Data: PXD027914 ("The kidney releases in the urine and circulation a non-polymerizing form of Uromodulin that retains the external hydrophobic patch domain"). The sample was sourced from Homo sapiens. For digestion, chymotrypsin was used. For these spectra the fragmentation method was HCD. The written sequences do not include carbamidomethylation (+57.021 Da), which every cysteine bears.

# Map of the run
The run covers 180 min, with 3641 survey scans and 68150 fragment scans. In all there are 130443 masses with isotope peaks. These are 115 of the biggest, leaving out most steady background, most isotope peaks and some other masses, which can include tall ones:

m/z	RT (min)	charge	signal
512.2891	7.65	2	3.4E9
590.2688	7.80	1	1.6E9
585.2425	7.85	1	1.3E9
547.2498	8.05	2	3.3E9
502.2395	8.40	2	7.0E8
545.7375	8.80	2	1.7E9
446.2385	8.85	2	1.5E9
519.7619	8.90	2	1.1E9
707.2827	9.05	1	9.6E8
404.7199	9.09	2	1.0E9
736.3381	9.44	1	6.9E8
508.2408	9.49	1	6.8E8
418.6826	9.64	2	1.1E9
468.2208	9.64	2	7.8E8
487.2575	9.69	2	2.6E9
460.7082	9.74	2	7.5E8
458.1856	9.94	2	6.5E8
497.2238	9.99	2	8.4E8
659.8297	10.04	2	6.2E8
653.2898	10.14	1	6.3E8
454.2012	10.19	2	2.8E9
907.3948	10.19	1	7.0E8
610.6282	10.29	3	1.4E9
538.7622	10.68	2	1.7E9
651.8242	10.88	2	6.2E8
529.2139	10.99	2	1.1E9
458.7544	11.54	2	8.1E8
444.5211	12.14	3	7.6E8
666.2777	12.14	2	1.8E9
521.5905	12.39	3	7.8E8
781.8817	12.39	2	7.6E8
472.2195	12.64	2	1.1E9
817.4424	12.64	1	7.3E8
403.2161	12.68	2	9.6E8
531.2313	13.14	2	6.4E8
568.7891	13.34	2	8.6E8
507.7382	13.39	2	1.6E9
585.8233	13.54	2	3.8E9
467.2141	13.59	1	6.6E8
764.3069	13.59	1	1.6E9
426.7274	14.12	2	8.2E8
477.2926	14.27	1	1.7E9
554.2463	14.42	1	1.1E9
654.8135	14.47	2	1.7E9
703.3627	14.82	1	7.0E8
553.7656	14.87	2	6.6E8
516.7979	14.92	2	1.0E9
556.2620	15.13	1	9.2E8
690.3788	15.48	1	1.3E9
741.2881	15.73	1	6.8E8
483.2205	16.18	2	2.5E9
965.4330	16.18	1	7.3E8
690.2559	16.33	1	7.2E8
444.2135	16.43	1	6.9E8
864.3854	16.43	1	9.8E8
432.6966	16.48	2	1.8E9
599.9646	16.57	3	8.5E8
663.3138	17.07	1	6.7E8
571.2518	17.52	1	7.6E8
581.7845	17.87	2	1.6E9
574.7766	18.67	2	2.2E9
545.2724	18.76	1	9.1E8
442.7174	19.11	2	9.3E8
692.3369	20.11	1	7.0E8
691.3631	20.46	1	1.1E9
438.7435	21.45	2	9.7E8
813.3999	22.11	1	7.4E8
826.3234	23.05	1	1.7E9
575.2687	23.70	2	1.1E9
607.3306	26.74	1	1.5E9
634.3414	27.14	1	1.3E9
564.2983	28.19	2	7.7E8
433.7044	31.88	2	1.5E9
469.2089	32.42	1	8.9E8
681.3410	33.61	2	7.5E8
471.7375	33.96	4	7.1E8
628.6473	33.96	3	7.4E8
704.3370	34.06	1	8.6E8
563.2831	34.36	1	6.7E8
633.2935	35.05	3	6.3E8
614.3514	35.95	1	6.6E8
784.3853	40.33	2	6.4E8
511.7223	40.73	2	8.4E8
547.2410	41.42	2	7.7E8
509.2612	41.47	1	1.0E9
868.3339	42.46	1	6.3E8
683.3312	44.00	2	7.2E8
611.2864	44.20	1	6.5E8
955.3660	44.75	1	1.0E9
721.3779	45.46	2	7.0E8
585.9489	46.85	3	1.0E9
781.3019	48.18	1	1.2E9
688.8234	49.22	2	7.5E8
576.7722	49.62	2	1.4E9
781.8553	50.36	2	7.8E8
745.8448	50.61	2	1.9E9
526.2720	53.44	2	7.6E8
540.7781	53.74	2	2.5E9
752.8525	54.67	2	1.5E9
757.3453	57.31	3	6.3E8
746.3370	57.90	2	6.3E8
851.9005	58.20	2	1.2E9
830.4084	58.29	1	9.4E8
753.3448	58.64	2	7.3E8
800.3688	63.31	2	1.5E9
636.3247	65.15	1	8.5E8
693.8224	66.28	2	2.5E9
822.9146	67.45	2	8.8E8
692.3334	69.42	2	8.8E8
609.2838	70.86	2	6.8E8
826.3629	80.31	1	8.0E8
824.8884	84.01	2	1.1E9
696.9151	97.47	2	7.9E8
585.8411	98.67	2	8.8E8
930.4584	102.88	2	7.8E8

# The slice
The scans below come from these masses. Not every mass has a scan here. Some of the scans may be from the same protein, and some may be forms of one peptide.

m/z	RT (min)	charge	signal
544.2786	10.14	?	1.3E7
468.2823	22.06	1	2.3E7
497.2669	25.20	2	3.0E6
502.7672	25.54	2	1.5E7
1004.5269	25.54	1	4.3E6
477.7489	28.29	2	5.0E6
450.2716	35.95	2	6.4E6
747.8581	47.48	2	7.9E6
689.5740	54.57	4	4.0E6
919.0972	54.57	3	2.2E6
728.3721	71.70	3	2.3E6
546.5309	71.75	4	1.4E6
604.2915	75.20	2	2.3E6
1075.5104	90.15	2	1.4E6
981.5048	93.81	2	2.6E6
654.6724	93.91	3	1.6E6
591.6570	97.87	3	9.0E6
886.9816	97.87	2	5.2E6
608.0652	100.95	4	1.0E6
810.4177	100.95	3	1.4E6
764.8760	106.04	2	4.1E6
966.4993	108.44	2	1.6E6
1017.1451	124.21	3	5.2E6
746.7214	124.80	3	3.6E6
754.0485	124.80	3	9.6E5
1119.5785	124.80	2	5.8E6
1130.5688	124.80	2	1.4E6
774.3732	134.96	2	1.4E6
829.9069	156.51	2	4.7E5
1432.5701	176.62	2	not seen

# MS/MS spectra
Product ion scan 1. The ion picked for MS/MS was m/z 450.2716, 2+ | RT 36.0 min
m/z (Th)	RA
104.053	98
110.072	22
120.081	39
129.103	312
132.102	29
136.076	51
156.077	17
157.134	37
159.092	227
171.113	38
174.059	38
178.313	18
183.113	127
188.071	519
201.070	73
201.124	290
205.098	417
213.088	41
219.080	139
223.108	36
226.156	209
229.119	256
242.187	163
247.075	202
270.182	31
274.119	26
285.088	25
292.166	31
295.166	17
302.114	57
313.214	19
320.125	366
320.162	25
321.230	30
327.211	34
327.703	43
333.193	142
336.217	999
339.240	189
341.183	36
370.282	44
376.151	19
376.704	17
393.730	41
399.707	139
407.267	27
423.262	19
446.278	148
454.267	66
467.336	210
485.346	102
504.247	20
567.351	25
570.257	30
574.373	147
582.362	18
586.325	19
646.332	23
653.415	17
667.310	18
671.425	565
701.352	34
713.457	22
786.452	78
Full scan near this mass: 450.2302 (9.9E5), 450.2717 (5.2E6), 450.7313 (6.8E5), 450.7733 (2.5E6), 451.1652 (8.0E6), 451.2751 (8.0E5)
Peptide call: IDPKLKW
Reliability: 0.99
Protein: Stromal cell-derived factor 1 (CXCL12, P48061)
Peak labels:
mz,ion
159.092,imm. W
201.124,a_2
205.098,y_1
213.088,DP internal
226.156,PK internal
229.119,b_2
242.187,KL internal
327.703,y_5-17^2
333.193,y_2
336.217,y_5^2
339.240,PKL internal
341.183,DPK internal
370.282,KLK internal
393.730,y_6^2
446.278,y_3
454.267,b_4
467.336,PKLK internal
567.351,b_5
574.373,y_4
671.425,y_5
786.452,y_6

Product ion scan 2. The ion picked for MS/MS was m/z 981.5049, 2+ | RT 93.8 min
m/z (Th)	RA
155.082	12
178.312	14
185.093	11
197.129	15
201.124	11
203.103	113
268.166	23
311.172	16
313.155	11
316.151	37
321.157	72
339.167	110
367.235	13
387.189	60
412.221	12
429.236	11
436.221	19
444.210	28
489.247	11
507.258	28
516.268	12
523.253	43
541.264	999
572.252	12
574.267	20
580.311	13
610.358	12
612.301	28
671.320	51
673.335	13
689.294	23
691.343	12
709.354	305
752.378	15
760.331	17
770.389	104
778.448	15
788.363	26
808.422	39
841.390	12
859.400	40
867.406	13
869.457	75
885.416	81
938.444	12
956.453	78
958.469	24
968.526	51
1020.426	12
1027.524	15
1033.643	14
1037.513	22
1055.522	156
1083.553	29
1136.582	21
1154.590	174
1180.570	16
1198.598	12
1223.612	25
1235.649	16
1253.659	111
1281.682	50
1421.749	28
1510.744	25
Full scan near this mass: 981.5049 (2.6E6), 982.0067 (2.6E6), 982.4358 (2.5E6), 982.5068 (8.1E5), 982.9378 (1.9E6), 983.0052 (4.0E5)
Peptide call: VVPVAGSCVVDAVPAPGPSPS
Reliability: 0.99
Protein: Ephrin type-B receptor 4 (EPHB4, P54760)
Peak labels:
mz,ion
155.082,PG internal
185.093,y_2-18
197.129,VP internal
203.103,y_2
268.166,PVA internal
339.167,PGPS internal
367.235,VPVA internal
387.189,y_4
412.221,PVAGS internal
436.221,PGPSP internal
444.210,y_5
507.258,PAPGPS internal
523.253,y_6-18
541.264,y_6
572.252,PVAGSC internal
610.358,b_7
612.301,y_7
691.343,y_8-18
709.354,y_8
752.378,b_8-18
770.389,b_8
808.422,y_9
869.457,b_9
968.526,b_10
1083.553,b_11
1136.582,b_12-18
1154.590,b_12
1235.649,b_13-18
1253.659,b_13
1421.749,b_15

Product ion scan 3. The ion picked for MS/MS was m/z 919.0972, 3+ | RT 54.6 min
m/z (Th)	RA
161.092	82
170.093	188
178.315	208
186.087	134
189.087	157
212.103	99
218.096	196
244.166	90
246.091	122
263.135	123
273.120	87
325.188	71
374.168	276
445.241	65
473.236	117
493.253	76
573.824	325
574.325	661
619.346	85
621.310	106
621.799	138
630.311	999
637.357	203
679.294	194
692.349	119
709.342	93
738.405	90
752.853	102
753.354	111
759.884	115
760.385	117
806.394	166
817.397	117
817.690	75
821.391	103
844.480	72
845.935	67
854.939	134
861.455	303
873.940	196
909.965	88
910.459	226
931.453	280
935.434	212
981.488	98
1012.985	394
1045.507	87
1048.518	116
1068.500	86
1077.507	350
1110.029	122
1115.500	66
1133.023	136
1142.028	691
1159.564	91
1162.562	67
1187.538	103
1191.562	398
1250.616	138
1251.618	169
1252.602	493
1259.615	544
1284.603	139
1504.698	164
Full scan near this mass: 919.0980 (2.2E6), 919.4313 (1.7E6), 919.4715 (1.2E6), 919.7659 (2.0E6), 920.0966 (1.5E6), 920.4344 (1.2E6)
Peptide call: TSGQVEEYDLDADDINSRVEM[+15.9949]KPK
Reliability: 0.90
Protein: Aquaporin-1 (AQP1, P29972)
Peak labels:
mz,ion
161.092,a_2
189.087,b_2
244.166,y_2
273.120,SGQ internal
374.168,b_4
445.241,a_5
473.236,b_5
759.884,y_13^2
760.385,y_13^2 13C
817.397,y_14^2
873.940,y_15^2
931.453,y_16^2
1012.985,y_17^2
1045.507,y_18-64^2
1068.500,y_18-18^2
1077.507,y_18^2
1110.029,y_19-64^2
1133.023,y_19-18^2
1142.028,y_19^2
1159.564,y_20-64^2
1191.562,y_20^2

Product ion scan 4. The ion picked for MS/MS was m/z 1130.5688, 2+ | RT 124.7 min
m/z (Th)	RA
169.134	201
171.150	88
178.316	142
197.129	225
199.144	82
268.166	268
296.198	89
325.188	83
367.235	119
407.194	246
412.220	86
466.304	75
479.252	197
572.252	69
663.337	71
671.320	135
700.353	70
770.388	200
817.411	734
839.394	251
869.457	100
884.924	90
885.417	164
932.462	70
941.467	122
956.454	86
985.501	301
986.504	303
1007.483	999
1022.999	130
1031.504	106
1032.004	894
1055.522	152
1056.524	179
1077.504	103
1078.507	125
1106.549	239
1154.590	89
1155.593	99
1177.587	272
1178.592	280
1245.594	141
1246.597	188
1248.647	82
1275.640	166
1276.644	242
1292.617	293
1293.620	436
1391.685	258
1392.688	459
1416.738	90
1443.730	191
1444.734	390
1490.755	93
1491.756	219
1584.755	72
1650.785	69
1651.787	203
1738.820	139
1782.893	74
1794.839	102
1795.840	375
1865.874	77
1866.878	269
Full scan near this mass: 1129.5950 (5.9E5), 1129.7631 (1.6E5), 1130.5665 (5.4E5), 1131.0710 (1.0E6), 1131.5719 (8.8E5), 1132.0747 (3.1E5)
Peptide call: no confident match

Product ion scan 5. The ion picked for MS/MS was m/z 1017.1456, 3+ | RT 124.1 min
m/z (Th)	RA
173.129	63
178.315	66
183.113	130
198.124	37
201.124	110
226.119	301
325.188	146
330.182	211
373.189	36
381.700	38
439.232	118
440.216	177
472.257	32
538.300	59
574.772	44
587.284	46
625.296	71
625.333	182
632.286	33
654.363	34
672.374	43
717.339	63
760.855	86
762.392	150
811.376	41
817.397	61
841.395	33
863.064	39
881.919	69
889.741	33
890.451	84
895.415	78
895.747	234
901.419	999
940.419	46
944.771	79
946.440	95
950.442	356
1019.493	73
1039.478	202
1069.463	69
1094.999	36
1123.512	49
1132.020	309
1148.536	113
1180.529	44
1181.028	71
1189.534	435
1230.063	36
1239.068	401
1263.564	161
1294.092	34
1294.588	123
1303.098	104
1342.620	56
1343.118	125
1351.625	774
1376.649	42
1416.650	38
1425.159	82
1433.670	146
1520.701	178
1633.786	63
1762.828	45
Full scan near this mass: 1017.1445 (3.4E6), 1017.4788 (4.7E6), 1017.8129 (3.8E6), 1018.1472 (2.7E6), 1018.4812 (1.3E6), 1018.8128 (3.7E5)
Peptide call: VTFPQVDGQWEELSGLDEEQHSVRTY
Reliability: 0.99
Protein: Ephrin type-B receptor 4 (EPHB4, P54760)
Peak labels:
mz,ion
173.129,a_2
183.113,b_2-18
198.124,PQ-28 internal
201.124,b_2
226.119,PQ internal
325.188,PQV internal
330.182,b_3-18
373.189,y_6-17^2
381.700,y_6^2
439.232,y_3
440.216,PQVD internal
472.257,FPQV internal
538.300,y_4
574.772,y_9^2
625.296,PQVDGQ internal
625.333,y_5
632.286,y_10^2
654.363,b_6-18
672.374,b_6
717.339,y_12^2
760.855,y_13^2
762.392,y_6
817.397,y_14^2
881.919,y_15^2
890.451,y_7
901.419,y_23^3
946.440,y_16^2
950.442,y_24^3
1019.493,y_8
1039.478,y_17^2
1094.999,y_18-17^2
1123.512,y_19-17^2
1132.020,y_19^2
1148.536,y_9
1180.529,y_20-18^2
1181.028,y_20-17^2
1189.534,y_20^2
1230.063,y_21-18^2
1239.068,y_21^2
1263.564,y_10
1294.092,y_22-18^2
1294.588,y_22-17^2
1303.098,y_22^2
1342.620,y_23-18^2
1343.118,y_23-17^2
1351.625,y_23^2
1376.649,y_11
1416.650,b_12
1425.159,y_24^2
1433.670,y_12
1520.701,y_13
1633.786,y_14
1762.828,y_15

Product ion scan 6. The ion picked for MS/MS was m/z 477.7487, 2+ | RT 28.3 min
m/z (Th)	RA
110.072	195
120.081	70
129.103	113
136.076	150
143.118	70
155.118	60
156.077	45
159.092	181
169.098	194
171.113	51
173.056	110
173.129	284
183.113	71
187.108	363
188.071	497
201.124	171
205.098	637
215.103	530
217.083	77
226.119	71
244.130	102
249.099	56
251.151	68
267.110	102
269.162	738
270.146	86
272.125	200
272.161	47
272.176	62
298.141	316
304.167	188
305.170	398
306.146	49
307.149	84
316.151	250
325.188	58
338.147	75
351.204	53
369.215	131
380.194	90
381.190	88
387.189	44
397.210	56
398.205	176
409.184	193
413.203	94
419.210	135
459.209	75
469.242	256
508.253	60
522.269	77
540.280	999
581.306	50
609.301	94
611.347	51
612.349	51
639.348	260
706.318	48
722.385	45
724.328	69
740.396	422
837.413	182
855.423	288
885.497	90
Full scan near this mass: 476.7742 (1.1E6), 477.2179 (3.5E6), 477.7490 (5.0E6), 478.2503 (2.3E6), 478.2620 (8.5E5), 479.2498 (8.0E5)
Peptide call: VDTVAAEHL
Reliability: 0.99
Protein: Ephrin type-B receptor 4 (EPHB4, P54760)
Peak labels:
mz,ion
110.072,imm. H
143.118,VA-28 internal
171.113,VA internal
173.129,TV-28 internal
183.113,TV-18 internal
187.108,a_2
201.124,TV internal
215.103,b_2
217.083,DT internal
226.119,y_4-18^2
249.099,EH-18 internal
251.151,y_2-18
267.110,EH internal
269.162,y_2
272.125,AAE internal
272.161,TVA internal
298.141,b_3-18
316.151,b_3
338.147,AEH internal
380.194,y_3-18
387.189,DTVA internal
397.210,b_4-18
398.205,y_3
409.184,AAEH internal
419.210,y_8-18^2
469.242,y_4
522.269,y_5-18
540.280,y_5
639.348,y_6
722.385,y_7-18
740.396,y_7
837.413,y_8-18
855.423,y_8

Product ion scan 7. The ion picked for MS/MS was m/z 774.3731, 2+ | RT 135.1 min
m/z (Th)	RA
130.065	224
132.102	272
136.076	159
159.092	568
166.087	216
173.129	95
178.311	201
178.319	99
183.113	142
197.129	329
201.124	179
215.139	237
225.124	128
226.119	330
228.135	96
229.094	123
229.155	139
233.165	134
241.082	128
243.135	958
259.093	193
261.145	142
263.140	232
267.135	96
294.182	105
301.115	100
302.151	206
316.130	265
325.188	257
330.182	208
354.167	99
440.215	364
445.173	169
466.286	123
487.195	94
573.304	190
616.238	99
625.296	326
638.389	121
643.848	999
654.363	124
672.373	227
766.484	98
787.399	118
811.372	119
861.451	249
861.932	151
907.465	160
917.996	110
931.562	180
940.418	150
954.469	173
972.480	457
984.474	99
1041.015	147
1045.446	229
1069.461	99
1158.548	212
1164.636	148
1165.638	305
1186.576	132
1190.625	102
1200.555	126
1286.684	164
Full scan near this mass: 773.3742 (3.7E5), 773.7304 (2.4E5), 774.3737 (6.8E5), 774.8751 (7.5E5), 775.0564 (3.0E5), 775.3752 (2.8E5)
Relative to scan 5, the neutral mass is about 1501.68 Da lighter. Shared peaks include that scan's b_2 and b_6. Shifted by that mass: scan 5's y_14 to 132.102 (y_1 here), y_15 to 261.145 (y_2 here).
Peptide call: VTFPQVDGQWEEL
Reliability: 0.99
Protein: Ephrin type-B receptor 4 (EPHB4, P54760)
Peak labels:
mz,ion
132.102,y_1
159.092,imm. W
173.129,a_2
183.113,b_2-18
201.124,b_2
243.135,y_2-18
261.145,y_2
301.115,DGQ internal
325.188,PQV internal
330.182,b_3-18
440.215,PQVD internal
445.173,WEE internal
487.195,DGQW internal
573.304,b_5
625.296,PQVDGQ internal
654.363,b_6-18
672.373,b_6
787.399,b_7
954.469,b_9-18
972.480,b_9
1200.555,y_10

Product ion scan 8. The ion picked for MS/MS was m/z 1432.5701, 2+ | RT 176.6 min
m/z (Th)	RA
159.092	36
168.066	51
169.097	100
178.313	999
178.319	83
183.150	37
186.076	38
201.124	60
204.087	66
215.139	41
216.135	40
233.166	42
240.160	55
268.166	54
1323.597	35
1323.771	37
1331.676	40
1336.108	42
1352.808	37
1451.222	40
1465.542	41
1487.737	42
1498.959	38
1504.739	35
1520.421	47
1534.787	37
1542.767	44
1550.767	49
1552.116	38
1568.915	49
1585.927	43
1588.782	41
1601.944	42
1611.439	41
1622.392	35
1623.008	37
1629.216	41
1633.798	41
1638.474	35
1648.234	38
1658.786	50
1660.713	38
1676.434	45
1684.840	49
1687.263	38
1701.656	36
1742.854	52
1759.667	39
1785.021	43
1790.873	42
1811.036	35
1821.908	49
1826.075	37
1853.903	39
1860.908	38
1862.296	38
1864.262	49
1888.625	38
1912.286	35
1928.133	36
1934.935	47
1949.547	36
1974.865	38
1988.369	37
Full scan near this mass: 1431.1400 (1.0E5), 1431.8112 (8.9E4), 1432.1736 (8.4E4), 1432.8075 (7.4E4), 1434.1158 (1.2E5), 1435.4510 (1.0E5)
Peptide call: unknown

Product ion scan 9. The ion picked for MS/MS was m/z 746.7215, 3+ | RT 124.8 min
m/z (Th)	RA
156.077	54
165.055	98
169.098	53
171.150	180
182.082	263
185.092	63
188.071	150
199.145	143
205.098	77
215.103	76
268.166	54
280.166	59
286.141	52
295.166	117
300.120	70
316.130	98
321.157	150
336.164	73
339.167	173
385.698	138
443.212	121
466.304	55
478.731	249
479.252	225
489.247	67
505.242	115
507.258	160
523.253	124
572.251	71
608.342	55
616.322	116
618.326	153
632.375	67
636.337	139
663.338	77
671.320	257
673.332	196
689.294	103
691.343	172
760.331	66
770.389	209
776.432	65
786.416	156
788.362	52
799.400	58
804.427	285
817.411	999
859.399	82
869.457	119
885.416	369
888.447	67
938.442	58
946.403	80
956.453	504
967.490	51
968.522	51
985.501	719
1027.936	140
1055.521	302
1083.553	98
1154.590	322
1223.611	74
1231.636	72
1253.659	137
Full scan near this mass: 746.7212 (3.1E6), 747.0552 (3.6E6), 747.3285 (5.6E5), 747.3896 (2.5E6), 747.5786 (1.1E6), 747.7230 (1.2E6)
Relative to scan 2, this peptide measures about 276.15 Da heavier. Shared peaks include that scan's b_8, b_9, b_10, b_11, b_12 and b_13. Shifted by that mass: scan 2's y_2 to 479.252 (y_4 here), y_4 to 663.338 (y_6 here), y_6 to 817.411 (y_8 here), y_7 to 888.447 (y_9 here), y_8 to 985.501 (y_10 here).
Peptide call: VVPVAGSCVVDAVPAPGPSPSLY
Reliability: 0.99
Protein: Ephrin type-B receptor 4 (EPHB4, P54760)
Peak labels:
mz,ion
171.150,a_2
182.082,y_1
199.145,b_2
268.166,PVA internal
286.141,VDA internal
295.166,y_2
339.167,PGPS internal
466.304,b_5
479.252,y_4
507.258,PAPGPS internal
523.253,PGPSPS internal
572.251,PVAGSC internal
663.338,y_6
770.389,b_8
799.400,y_8-18
817.411,y_8
869.457,b_9
888.447,y_9
967.490,y_10-18
968.522,b_10
985.501,y_10
1083.553,b_11
1154.590,b_12
1253.659,b_13

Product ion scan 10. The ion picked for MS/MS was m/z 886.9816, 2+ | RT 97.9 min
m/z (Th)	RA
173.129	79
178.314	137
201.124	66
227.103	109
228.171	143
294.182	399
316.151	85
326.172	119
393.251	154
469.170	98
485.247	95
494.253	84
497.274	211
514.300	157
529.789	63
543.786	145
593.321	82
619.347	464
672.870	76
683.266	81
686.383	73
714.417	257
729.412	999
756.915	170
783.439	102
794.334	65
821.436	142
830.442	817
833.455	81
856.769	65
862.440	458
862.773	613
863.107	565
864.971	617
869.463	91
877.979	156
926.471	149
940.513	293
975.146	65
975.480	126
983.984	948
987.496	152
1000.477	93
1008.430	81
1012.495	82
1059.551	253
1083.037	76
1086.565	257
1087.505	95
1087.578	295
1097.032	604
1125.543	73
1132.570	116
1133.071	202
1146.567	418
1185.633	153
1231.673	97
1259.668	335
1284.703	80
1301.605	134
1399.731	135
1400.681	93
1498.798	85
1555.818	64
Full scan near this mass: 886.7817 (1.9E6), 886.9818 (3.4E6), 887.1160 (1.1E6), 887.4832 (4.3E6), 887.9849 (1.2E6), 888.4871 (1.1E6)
Peptide call: TVN[+0.9840]LTRFPETVPREL
Reliability: 0.99
Protein: Ephrin type-B receptor 4 (EPHB4, P54760)
Peak labels:
mz,ion
173.129,a_2
201.124,b_2
316.151,b_3
497.274,y_4-17
514.300,y_4
672.870,y_11^2
686.383,b_6
714.417,y_6
729.412,y_12^2
756.915,b_13^2
821.436,b_14^2
833.455,b_7
877.979,precursor-18^2
940.513,y_8
1059.551,b_9
1087.578,y_9
1231.673,a_11
1259.668,b_11
1555.818,y_13-17

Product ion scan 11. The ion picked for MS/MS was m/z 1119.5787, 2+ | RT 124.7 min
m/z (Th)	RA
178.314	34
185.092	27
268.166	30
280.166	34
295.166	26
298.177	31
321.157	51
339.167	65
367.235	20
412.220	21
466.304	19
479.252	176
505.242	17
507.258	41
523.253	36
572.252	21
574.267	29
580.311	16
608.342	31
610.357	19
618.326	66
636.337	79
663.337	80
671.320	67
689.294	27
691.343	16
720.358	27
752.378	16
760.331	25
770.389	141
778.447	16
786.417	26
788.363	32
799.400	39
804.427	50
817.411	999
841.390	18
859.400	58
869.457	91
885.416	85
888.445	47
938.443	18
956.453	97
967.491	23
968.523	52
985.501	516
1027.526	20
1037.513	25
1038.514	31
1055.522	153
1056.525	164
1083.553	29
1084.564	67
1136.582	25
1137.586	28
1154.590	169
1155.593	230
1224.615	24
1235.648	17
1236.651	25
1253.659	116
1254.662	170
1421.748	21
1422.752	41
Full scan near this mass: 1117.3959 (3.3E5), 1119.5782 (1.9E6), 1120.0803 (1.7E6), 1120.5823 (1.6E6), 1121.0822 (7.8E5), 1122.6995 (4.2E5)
Same neutral mass as scan 9, in a different charge state and at about the same time. Recurring here: scan 9's b_12, b_13, y_2, y_4, y_6, y_8, y_9 and y_10.
Peptide call: VVPVAGSCVVDAVPAPGPSPSLY
Reliability: 0.99
Protein: Ephrin type-B receptor 4 (EPHB4, P54760)
Peak labels:
mz,ion
185.092,PS internal
268.166,PVA internal
280.166,PSL-18 internal
295.166,y_2
298.177,PSL internal
339.167,PGPS internal
367.235,VPVA internal
412.220,PVAGS internal
466.304,b_5
479.252,y_4
507.258,PAPGPS internal
523.253,PGPSPS internal
572.252,PVAGSC internal
610.357,b_7
663.337,y_6
720.358,y_7
752.378,b_8-18
770.389,b_8
799.400,y_8-18
817.411,y_8
869.457,b_9
888.445,y_9
967.491,y_10-18
968.523,b_10
985.501,y_10
1083.553,b_11
1084.564,y_11
1136.582,b_12-18
1137.586,b_12-18 13C
1154.590,b_12
1155.593,b_12 13C
1235.648,b_13-18
1236.651,b_13-18 13C
1253.659,b_13
1254.662,b_13 13C
1421.748,b_15

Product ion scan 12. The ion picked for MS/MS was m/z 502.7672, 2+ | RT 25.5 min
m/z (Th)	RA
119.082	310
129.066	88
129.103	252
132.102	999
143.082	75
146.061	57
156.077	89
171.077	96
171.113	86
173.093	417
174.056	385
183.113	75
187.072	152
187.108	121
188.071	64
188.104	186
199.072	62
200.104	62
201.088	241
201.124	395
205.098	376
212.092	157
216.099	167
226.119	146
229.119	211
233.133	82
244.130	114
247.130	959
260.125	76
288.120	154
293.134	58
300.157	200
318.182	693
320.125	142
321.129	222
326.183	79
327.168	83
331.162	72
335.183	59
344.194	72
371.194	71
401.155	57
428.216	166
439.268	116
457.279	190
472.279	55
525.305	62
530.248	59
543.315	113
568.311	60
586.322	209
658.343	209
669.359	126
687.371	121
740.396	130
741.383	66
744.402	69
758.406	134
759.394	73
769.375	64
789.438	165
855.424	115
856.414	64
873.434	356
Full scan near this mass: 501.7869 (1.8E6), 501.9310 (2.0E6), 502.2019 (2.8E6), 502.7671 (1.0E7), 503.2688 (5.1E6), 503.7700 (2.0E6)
Peptide call: NTKLETADL
Reliability: 0.99
Protein: Ephrin type-B receptor 4 (EPHB4, P54760)
Peak labels:
mz,ion
132.102,y_1
173.093,TA internal
187.072,AD internal
188.104,a_2
199.072,b_2-17
216.099,b_2
229.119,y_2-18
247.130,y_2
288.120,TAD internal
300.157,y_3-18
326.183,b_3-18
327.168,b_3-17
335.183,b_6-18^2
344.194,b_3
371.194,b_7-17^2
428.216,b_8-18^2
439.268,b_4-18
457.279,b_4
472.279,TKLE internal
530.248,y_5-18
568.311,b_5-18
586.322,b_5
669.359,b_6-18
687.371,b_6
740.396,b_7-18
741.383,b_7-17
758.406,b_7
789.438,y_7
855.424,b_8-18
856.414,b_8-17
873.434,b_8

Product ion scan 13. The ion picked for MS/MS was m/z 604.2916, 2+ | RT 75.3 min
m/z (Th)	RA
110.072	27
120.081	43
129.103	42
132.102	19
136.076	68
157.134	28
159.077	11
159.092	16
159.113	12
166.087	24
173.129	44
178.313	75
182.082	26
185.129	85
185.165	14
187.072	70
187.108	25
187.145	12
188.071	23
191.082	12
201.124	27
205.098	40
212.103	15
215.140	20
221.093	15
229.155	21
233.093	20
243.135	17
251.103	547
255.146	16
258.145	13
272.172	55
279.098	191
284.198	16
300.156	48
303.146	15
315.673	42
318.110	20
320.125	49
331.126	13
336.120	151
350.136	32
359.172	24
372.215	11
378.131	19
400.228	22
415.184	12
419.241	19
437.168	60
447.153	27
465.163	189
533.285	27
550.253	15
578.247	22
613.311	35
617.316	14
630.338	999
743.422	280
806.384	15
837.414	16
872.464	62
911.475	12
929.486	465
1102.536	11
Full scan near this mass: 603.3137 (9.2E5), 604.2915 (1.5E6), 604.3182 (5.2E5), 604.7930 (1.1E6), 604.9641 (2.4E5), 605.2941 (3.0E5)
Peptide call: DYGEIPNFPR
Reliability: 0.99
Protein: Purine nucleoside phosphorylase (PNP, P00491)
Peak labels:
mz,ion
120.081,imm. F
136.076,imm. Y
159.077,GE-28 internal
187.072,GE internal
212.103,PN internal
215.140,EI-28 internal
221.093,YG internal
243.135,EI internal
251.103,a_2
255.146,y_2-17
272.172,y_2
279.098,b_2
300.156,GEI internal
315.673,y_5^2
318.110,b_3-18
336.120,b_3
350.136,YGE internal
359.172,PNF internal
372.215,y_6^2
419.241,y_3
437.168,a_4
447.153,b_4-18
465.163,b_4
533.285,y_4
550.253,a_5
578.247,b_5
613.311,y_5-17
630.338,y_5
743.422,y_6
872.464,y_7
911.475,y_8-18
929.486,y_8

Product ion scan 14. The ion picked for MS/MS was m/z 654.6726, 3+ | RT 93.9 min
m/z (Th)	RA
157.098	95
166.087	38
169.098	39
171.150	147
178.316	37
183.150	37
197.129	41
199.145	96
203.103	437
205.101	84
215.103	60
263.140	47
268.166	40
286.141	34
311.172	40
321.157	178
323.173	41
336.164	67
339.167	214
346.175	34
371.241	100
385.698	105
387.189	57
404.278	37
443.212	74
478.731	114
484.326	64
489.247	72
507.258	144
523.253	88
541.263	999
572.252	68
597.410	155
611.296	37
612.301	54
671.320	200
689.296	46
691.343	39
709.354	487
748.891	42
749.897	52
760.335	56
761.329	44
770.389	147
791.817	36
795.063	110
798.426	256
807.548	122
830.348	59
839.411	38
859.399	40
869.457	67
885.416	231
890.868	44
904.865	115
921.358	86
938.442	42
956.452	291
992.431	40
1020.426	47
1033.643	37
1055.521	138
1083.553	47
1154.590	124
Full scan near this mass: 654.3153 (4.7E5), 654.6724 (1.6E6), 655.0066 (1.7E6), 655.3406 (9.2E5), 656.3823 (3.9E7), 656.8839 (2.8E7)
Same neutral mass as scan 2, at another charge and at about the same time. Shared peaks include scan 2's b_9, b_11, b_12, y_2, y_4, y_6, y_7 and y_8.
Peptide call: VVPVAGSCVVDAVPAPGPSPS
Reliability: 0.99
Protein: Ephrin type-B receptor 4 (EPHB4, P54760)
Peak labels:
mz,ion
171.150,a_2
199.145,b_2
203.103,y_2
268.166,PVA internal
286.141,VDA internal
323.173,PAPG internal
339.167,PGPS internal
387.189,y_4
507.258,PAPGPS internal
523.253,y_6-18
541.263,y_6
572.252,PVAGSC internal
612.301,y_7
691.343,y_8-18
709.354,y_8
770.389,b_8
869.457,b_9
1083.553,b_11
1154.590,b_12

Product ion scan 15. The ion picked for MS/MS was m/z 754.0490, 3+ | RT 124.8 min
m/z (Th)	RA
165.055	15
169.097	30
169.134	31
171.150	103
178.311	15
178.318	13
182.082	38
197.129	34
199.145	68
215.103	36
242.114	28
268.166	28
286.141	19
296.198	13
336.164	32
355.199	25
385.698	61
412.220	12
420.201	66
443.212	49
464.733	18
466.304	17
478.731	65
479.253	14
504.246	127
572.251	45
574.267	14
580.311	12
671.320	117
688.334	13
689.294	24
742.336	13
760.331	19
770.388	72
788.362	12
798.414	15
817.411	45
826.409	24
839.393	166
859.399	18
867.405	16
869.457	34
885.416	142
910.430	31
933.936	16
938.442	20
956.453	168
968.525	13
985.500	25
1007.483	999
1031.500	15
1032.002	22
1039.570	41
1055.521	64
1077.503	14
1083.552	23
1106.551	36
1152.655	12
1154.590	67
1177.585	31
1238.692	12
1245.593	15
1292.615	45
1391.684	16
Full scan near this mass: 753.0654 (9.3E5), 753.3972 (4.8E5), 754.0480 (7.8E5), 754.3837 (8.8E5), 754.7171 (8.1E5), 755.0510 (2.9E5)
Peptide call: unassigned

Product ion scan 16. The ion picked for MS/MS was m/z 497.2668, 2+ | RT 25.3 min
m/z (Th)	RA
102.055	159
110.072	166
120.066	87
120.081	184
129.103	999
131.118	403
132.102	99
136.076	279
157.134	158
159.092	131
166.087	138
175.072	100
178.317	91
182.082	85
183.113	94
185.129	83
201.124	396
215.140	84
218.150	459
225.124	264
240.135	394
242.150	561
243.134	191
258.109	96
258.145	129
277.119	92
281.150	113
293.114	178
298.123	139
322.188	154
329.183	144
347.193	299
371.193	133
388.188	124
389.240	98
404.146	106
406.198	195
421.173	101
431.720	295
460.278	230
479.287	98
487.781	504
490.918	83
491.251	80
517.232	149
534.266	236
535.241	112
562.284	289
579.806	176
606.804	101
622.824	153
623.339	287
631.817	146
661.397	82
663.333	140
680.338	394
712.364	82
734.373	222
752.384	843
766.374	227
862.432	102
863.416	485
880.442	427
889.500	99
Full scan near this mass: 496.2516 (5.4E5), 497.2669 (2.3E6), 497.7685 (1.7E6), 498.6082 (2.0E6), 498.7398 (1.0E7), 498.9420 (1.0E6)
Peptide call: IQEYLEKA
Reliability: 0.99
Protein: Stromal cell-derived factor 1 (CXCL12, P48061)
Peak labels:
mz,ion
102.055,imm. E
136.076,imm. Y
201.124,y_2-17
215.140,LE-28 internal
218.150,y_2
225.124,b_2-17
240.135,EK-18 internal
242.150,b_2
243.134,LE internal
258.109,QE internal
258.145,EK internal
293.114,EY internal
329.183,y_3-18
347.193,y_3
371.193,b_3
388.188,EYL-18 internal
406.198,EYL internal
421.173,QEY internal
431.720,y_7-18^2
460.278,y_4
517.232,b_4-17
535.241,EYLE internal
623.339,y_5
734.373,y_6-18
752.384,y_6
862.432,y_7-18
863.416,y_7-17
880.442,y_7

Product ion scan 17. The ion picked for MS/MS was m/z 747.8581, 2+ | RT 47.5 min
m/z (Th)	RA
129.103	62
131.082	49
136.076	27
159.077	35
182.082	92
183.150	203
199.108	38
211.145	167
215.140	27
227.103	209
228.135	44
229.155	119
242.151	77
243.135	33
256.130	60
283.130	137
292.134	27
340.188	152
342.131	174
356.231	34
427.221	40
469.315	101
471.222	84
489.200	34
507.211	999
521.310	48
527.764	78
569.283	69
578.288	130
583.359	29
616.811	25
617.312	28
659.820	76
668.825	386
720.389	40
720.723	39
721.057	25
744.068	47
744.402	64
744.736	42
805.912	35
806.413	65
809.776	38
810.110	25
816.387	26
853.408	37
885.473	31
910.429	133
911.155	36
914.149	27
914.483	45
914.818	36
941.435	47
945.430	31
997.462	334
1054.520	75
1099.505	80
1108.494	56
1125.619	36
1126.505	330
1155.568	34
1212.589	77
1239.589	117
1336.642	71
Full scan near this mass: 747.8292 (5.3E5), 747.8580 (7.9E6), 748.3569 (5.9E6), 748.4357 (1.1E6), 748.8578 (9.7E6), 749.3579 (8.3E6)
Peptide call: SAPLESGGREDLTY
Reliability: 0.99
Protein: Ephrin type-B receptor 4 (EPHB4, P54760)
Peak labels:
mz,ion
131.082,a_2
136.076,imm. Y
159.077,b_2
182.082,y_1
228.135,a_3
256.130,b_3
283.130,y_2
340.188,PLE internal
427.221,PLES internal
659.820,y_12-18^2
668.825,y_12^2
853.408,y_7
910.429,y_8
997.462,y_9
1099.505,b_11
1108.494,y_10-18
1126.505,y_10
1212.589,b_12
1239.589,y_11
1336.642,y_12

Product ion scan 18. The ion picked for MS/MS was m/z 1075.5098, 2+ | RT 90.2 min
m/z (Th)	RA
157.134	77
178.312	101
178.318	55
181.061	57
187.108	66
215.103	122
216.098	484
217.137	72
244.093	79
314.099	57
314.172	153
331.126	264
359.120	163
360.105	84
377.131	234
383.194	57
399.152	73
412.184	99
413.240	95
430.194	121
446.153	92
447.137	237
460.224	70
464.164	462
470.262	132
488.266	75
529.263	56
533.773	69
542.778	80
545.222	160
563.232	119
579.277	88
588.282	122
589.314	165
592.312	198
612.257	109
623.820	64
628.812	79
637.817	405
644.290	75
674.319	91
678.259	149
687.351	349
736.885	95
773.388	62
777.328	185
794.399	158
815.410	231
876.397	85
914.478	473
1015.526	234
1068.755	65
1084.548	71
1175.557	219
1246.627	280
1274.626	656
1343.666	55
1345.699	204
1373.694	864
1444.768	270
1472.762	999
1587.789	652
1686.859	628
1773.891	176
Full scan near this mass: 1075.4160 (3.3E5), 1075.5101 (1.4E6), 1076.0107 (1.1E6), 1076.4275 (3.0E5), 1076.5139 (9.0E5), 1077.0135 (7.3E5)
Peptide call: MISRTPEVTCVVVDVSQDD
Reliability: 0.99
Peak labels:
mz,ion
187.108,VS internal
215.103,VD internal
216.098,SQ internal
217.137,a_2
244.093,QD internal
314.172,VVD internal
331.126,SQD internal
359.120,y_3-18
360.105,y_3-17
377.131,y_3
413.240,VVVD internal
430.194,DVSQ internal
446.153,y_4-18
447.137,y_4-17
460.224,VTCV internal
464.164,y_4
488.266,b_4
545.222,y_5-18
563.232,y_5
579.277,b_10-18^2
588.282,b_10^2
589.314,b_5
628.812,b_11-18^2
637.817,b_11^2
678.259,y_6
687.351,b_12^2
736.885,b_13^2
777.328,y_7
794.399,b_14^2
815.410,b_7
876.397,y_8
914.478,b_8
1015.526,b_9
1175.557,b_10
1246.627,a_11
1274.626,b_11
1345.699,a_12
1373.694,b_12
1444.768,a_13
1472.762,b_13
1587.789,b_14
1686.859,b_15
1773.891,b_16

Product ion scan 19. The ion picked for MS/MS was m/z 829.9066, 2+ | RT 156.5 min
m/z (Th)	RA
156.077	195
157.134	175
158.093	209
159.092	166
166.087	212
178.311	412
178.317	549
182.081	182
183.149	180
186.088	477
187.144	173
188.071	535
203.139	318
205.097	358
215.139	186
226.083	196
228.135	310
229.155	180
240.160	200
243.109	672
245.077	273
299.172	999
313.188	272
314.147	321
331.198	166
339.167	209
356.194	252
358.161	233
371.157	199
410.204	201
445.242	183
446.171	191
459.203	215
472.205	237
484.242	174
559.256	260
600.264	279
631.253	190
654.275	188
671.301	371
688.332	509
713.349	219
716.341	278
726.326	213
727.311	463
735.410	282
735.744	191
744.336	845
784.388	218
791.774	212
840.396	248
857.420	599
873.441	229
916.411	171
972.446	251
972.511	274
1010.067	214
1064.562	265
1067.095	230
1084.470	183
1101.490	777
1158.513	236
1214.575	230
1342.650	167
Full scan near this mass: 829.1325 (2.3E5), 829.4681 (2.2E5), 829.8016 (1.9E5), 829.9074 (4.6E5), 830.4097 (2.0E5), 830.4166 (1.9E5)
Peptide call: NALCDGLIDELNQAL
Reliability: 0.99
Protein: Enoyl-CoA hydratase, mitochondrial (ECHS1, P30084)
Peak labels:
mz,ion
158.093,a_2
186.088,b_2
203.139,y_2
299.172,b_3
313.188,y_3-18
314.147,NQA internal
331.198,y_3
356.194,LNQ internal
358.161,IDE internal
445.242,y_4
446.171,LCDG internal
459.203,b_4
472.205,DELN internal
631.253,b_6
716.341,a_7
726.326,b_7-18
727.311,b_7-17
744.336,b_7
784.388,y_7-18
840.396,b_8-17
857.420,b_8
972.446,b_9
1084.470,b_10-17
1101.490,b_10
1214.575,b_11

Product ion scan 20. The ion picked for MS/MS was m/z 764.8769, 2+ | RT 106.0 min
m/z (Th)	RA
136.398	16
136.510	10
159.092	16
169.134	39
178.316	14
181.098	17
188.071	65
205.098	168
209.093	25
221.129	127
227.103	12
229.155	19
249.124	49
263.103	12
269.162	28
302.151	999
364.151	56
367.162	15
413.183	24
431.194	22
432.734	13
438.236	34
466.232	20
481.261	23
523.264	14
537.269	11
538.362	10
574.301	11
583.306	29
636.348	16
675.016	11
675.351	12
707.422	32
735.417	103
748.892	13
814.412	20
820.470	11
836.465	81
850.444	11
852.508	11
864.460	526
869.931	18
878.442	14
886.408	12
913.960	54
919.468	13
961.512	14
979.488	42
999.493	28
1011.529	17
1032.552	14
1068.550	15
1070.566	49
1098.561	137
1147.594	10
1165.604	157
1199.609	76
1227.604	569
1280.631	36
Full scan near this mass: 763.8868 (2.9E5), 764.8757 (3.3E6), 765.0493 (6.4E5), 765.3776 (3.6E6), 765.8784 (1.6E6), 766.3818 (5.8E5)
Peptide call: TFDPGPRDLVEPW
Reliability: 0.99
Protein: Ephrin type-B receptor 4 (EPHB4, P54760)
Peak labels:
mz,ion
159.092,imm. W
205.098,y_1
209.093,EP-18 internal
221.129,a_2
227.103,EP internal
249.124,b_2
263.103,FD internal
302.151,y_2
364.151,b_3
367.162,DPGP internal
413.183,y_3-18
431.194,y_3
523.264,PGPRD internal
574.301,y_10-18^2
583.306,y_10^2
636.348,PGPRDL internal
886.408,b_8
999.493,b_9
1011.529,y_8
1068.550,y_9
1070.566,a_10
1098.561,b_10
1147.594,y_10-18
1165.604,y_10
1199.609,a_11
1227.604,b_11
1280.631,y_11

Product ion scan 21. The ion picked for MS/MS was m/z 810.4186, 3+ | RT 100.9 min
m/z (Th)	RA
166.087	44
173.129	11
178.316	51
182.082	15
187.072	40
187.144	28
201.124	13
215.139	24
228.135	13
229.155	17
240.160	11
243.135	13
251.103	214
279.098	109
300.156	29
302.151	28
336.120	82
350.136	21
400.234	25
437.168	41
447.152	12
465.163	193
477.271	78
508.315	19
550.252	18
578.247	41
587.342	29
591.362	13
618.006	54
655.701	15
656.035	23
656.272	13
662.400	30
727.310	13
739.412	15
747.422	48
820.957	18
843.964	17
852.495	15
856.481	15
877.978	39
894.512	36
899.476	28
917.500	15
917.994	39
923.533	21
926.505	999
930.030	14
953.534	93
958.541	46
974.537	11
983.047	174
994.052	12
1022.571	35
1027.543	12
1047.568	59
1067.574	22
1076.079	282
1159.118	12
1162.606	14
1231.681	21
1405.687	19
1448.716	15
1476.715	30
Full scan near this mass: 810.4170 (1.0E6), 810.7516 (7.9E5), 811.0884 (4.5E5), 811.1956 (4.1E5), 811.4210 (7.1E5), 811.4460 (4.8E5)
Relative to scan 13, the neutral mass is about 1221.67 Da heavier. The peaks in common include that scan's b_2, b_3, b_4 and b_5. Shifted by that mass, divided by the ion's charge: scan 13's y_5^2 to 926.505 (y_17^2 here), y_6^2 to 983.047 (y_18^2 here).
Peptide call: DYGEIPNFPRSTVPGHAGRLVF
Reliability: 0.99
Protein: Purine nucleoside phosphorylase (PNP, P00491)
Peak labels:
mz,ion
166.087,y_1
173.129,TV-28 internal
187.072,GE internal
201.124,TV internal
215.139,EI-28 internal
243.135,EI internal
251.103,a_2
279.098,b_2
300.156,GEI internal
336.120,b_3
350.136,YGE internal
400.234,y_7^2
437.168,a_4
447.152,b_4-18
465.163,b_4
477.271,y_9^2
550.252,a_5
578.247,b_5
591.362,y_5
662.400,y_6
747.422,y_14^2
820.957,y_15^2
856.481,y_8
877.978,y_16^2
917.500,y_17-18^2
917.994,y_17-17^2
926.505,y_17^2
953.534,y_9
974.537,y_18-17^2
983.047,y_18^2
1047.568,y_19^2
1067.574,y_20-17^2
1076.079,y_20^2
1448.716,a_13
1476.715,b_13

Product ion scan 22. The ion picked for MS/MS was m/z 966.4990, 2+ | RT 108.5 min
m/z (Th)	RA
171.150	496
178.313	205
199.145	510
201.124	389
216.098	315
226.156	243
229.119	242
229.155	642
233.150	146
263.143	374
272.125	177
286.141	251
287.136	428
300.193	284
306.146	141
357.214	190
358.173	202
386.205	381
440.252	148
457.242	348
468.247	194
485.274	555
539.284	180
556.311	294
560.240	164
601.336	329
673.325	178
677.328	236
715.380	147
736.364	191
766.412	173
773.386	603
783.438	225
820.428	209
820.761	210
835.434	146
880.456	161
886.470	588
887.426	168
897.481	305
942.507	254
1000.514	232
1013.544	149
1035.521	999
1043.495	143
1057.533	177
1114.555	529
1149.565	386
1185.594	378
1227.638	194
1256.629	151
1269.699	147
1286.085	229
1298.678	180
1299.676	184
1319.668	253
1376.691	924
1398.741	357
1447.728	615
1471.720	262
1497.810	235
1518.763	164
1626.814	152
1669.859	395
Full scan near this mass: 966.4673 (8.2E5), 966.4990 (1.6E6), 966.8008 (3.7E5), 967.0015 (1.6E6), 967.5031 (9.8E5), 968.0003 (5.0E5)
Peptide call: VVTNAAGGLNPKFEVGDIM
Reliability: 0.99
Protein: Purine nucleoside phosphorylase (PNP, P00491)
Peak labels:
mz,ion
171.150,a_2
199.145,b_2
201.124,VT internal
216.098,TN internal
226.156,PK internal
229.119,EV internal
263.143,y_2
272.125,VGD internal
286.141,EVG internal
287.136,TNA internal
300.193,b_3
358.173,TNAA internal
386.205,VTNA internal
468.247,b_5-17
485.274,b_5
539.284,b_6-17
556.311,b_6
601.336,PKFEV internal
766.412,b_9-17
783.438,b_9
835.434,b_17^2
880.456,b_10-17
897.481,b_10
1035.521,y_9
1149.565,y_10
1269.699,b_13
1319.668,y_12
1376.691,y_13
1398.741,b_14
1447.728,y_14
1497.810,b_15
1518.763,y_15
1669.859,b_17

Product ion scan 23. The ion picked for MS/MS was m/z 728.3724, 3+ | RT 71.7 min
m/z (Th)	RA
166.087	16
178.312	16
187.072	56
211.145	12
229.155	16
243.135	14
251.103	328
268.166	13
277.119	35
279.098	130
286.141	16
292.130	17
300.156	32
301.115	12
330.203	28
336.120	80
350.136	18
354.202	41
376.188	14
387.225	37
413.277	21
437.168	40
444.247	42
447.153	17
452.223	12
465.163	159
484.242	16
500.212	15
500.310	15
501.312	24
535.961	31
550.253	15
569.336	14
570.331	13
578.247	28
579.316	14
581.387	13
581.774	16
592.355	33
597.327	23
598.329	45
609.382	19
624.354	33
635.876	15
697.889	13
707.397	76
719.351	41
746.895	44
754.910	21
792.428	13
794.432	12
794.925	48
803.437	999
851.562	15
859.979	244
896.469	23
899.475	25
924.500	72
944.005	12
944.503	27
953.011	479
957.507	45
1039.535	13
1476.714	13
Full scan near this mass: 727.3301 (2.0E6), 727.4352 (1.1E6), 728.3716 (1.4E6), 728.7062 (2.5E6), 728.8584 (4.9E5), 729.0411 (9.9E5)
Relative to scan 21, this peptide measures about 246.14 Da lighter. Recurring here: scan 21's b_2, b_3, b_4, b_5 and b_13. Shifted by that mass, divided by the ion's charge: scan 21's y_9 to 707.397 (y_7 here), y_9^2 to 354.202 (y_7^2 here), y_14^2 to 624.354 (y_12^2 here), y_15^2 to 697.889 (y_13^2 here), y_16^2 to 754.910 (y_14^2 here).
Peptide call: DYGEIPNFPRSTVPGHAGRL
Reliability: 0.90
Protein: Purine nucleoside phosphorylase (PNP, P00491)
Peak labels:
mz,ion
187.072,GE internal
211.145,IP internal
243.135,EI internal
251.103,a_2
279.098,b_2
300.156,GEI internal
336.120,b_3
350.136,YGE internal
354.202,y_7^2
437.168,a_4
447.153,b_4-18
465.163,b_4
550.253,a_5
578.247,b_5
624.354,y_12^2
697.889,y_13^2
707.397,y_7
754.910,y_14^2
794.432,y_15-18^2
794.925,y_15-17^2
803.437,y_15^2
859.979,y_16^2
924.500,y_17^2
944.005,y_18-18^2
944.503,y_18-17^2
953.011,y_18^2
1476.714,b_13

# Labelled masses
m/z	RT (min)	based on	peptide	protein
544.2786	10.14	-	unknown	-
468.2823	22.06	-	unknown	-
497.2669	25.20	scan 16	IQEYLEKA	CXCL12
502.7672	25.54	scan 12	NTKLETADL	EPHB4
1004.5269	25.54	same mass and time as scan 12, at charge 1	NTKLETADL	EPHB4
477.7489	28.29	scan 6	VDTVAAEHL	EPHB4
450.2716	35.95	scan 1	IDPKLKW	CXCL12
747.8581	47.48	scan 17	SAPLESGGREDLTY	EPHB4
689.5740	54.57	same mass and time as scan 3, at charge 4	TSGQVEEYDLDADDINSRVEM[+15.9949]KPK	AQP1
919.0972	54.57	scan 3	TSGQVEEYDLDADDINSRVEM[+15.9949]KPK	AQP1
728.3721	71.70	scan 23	DYGEIPNFPRSTVPGHAGRL	PNP
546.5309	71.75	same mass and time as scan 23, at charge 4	DYGEIPNFPRSTVPGHAGRL	PNP
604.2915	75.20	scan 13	DYGEIPNFPR	PNP
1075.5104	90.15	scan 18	MISRTPEVTCVVVDVSQDD	-
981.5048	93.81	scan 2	VVPVAGSCVVDAVPAPGPSPS	EPHB4
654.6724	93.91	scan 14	VVPVAGSCVVDAVPAPGPSPS	EPHB4
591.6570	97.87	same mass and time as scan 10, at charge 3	TVN[+0.9840]LTRFPETVPREL	EPHB4
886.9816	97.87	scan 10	TVN[+0.9840]LTRFPETVPREL	EPHB4
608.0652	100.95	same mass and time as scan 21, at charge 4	DYGEIPNFPRSTVPGHAGRLVF	PNP
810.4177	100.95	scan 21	DYGEIPNFPRSTVPGHAGRLVF	PNP
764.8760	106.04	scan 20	TFDPGPRDLVEPW	EPHB4
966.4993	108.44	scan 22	VVTNAAGGLNPKFEVGDIM	PNP
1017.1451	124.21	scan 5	VTFPQVDGQWEELSGLDEEQHSVRTY	EPHB4
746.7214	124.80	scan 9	VVPVAGSCVVDAVPAPGPSPSLY	EPHB4
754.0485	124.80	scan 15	unknown	-
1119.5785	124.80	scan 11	VVPVAGSCVVDAVPAPGPSPSLY	EPHB4
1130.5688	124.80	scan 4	unknown	-
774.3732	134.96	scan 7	VTFPQVDGQWEEL	EPHB4
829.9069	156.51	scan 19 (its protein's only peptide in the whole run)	NALCDGLIDELNQAL	ECHS1 (rests on one peptide)
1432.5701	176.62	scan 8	unknown	-

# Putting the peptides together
- Scans 1 and 16: 2 peptides of Stromal cell-derived factor 1 (CXCL12, P48061). These scans cover residues 72-86 of its 93 residues.
- Scans 2, 5, 6, 7, 9, 10, 11, 12, 14, 17 and 20: 9 peptides of Ephrin type-B receptor 4 (EPHB4, P54760). These scans cover residues 22-30, 33-58, 138-146, 201-238, 344-357 and 378-390 of its 987 residues.
- Scans 13, 21, 22 and 23: 4 peptides of Purine nucleoside phosphorylase (PNP, P00491). These scans cover residues 49-70 and 112-130 of its 289 residues.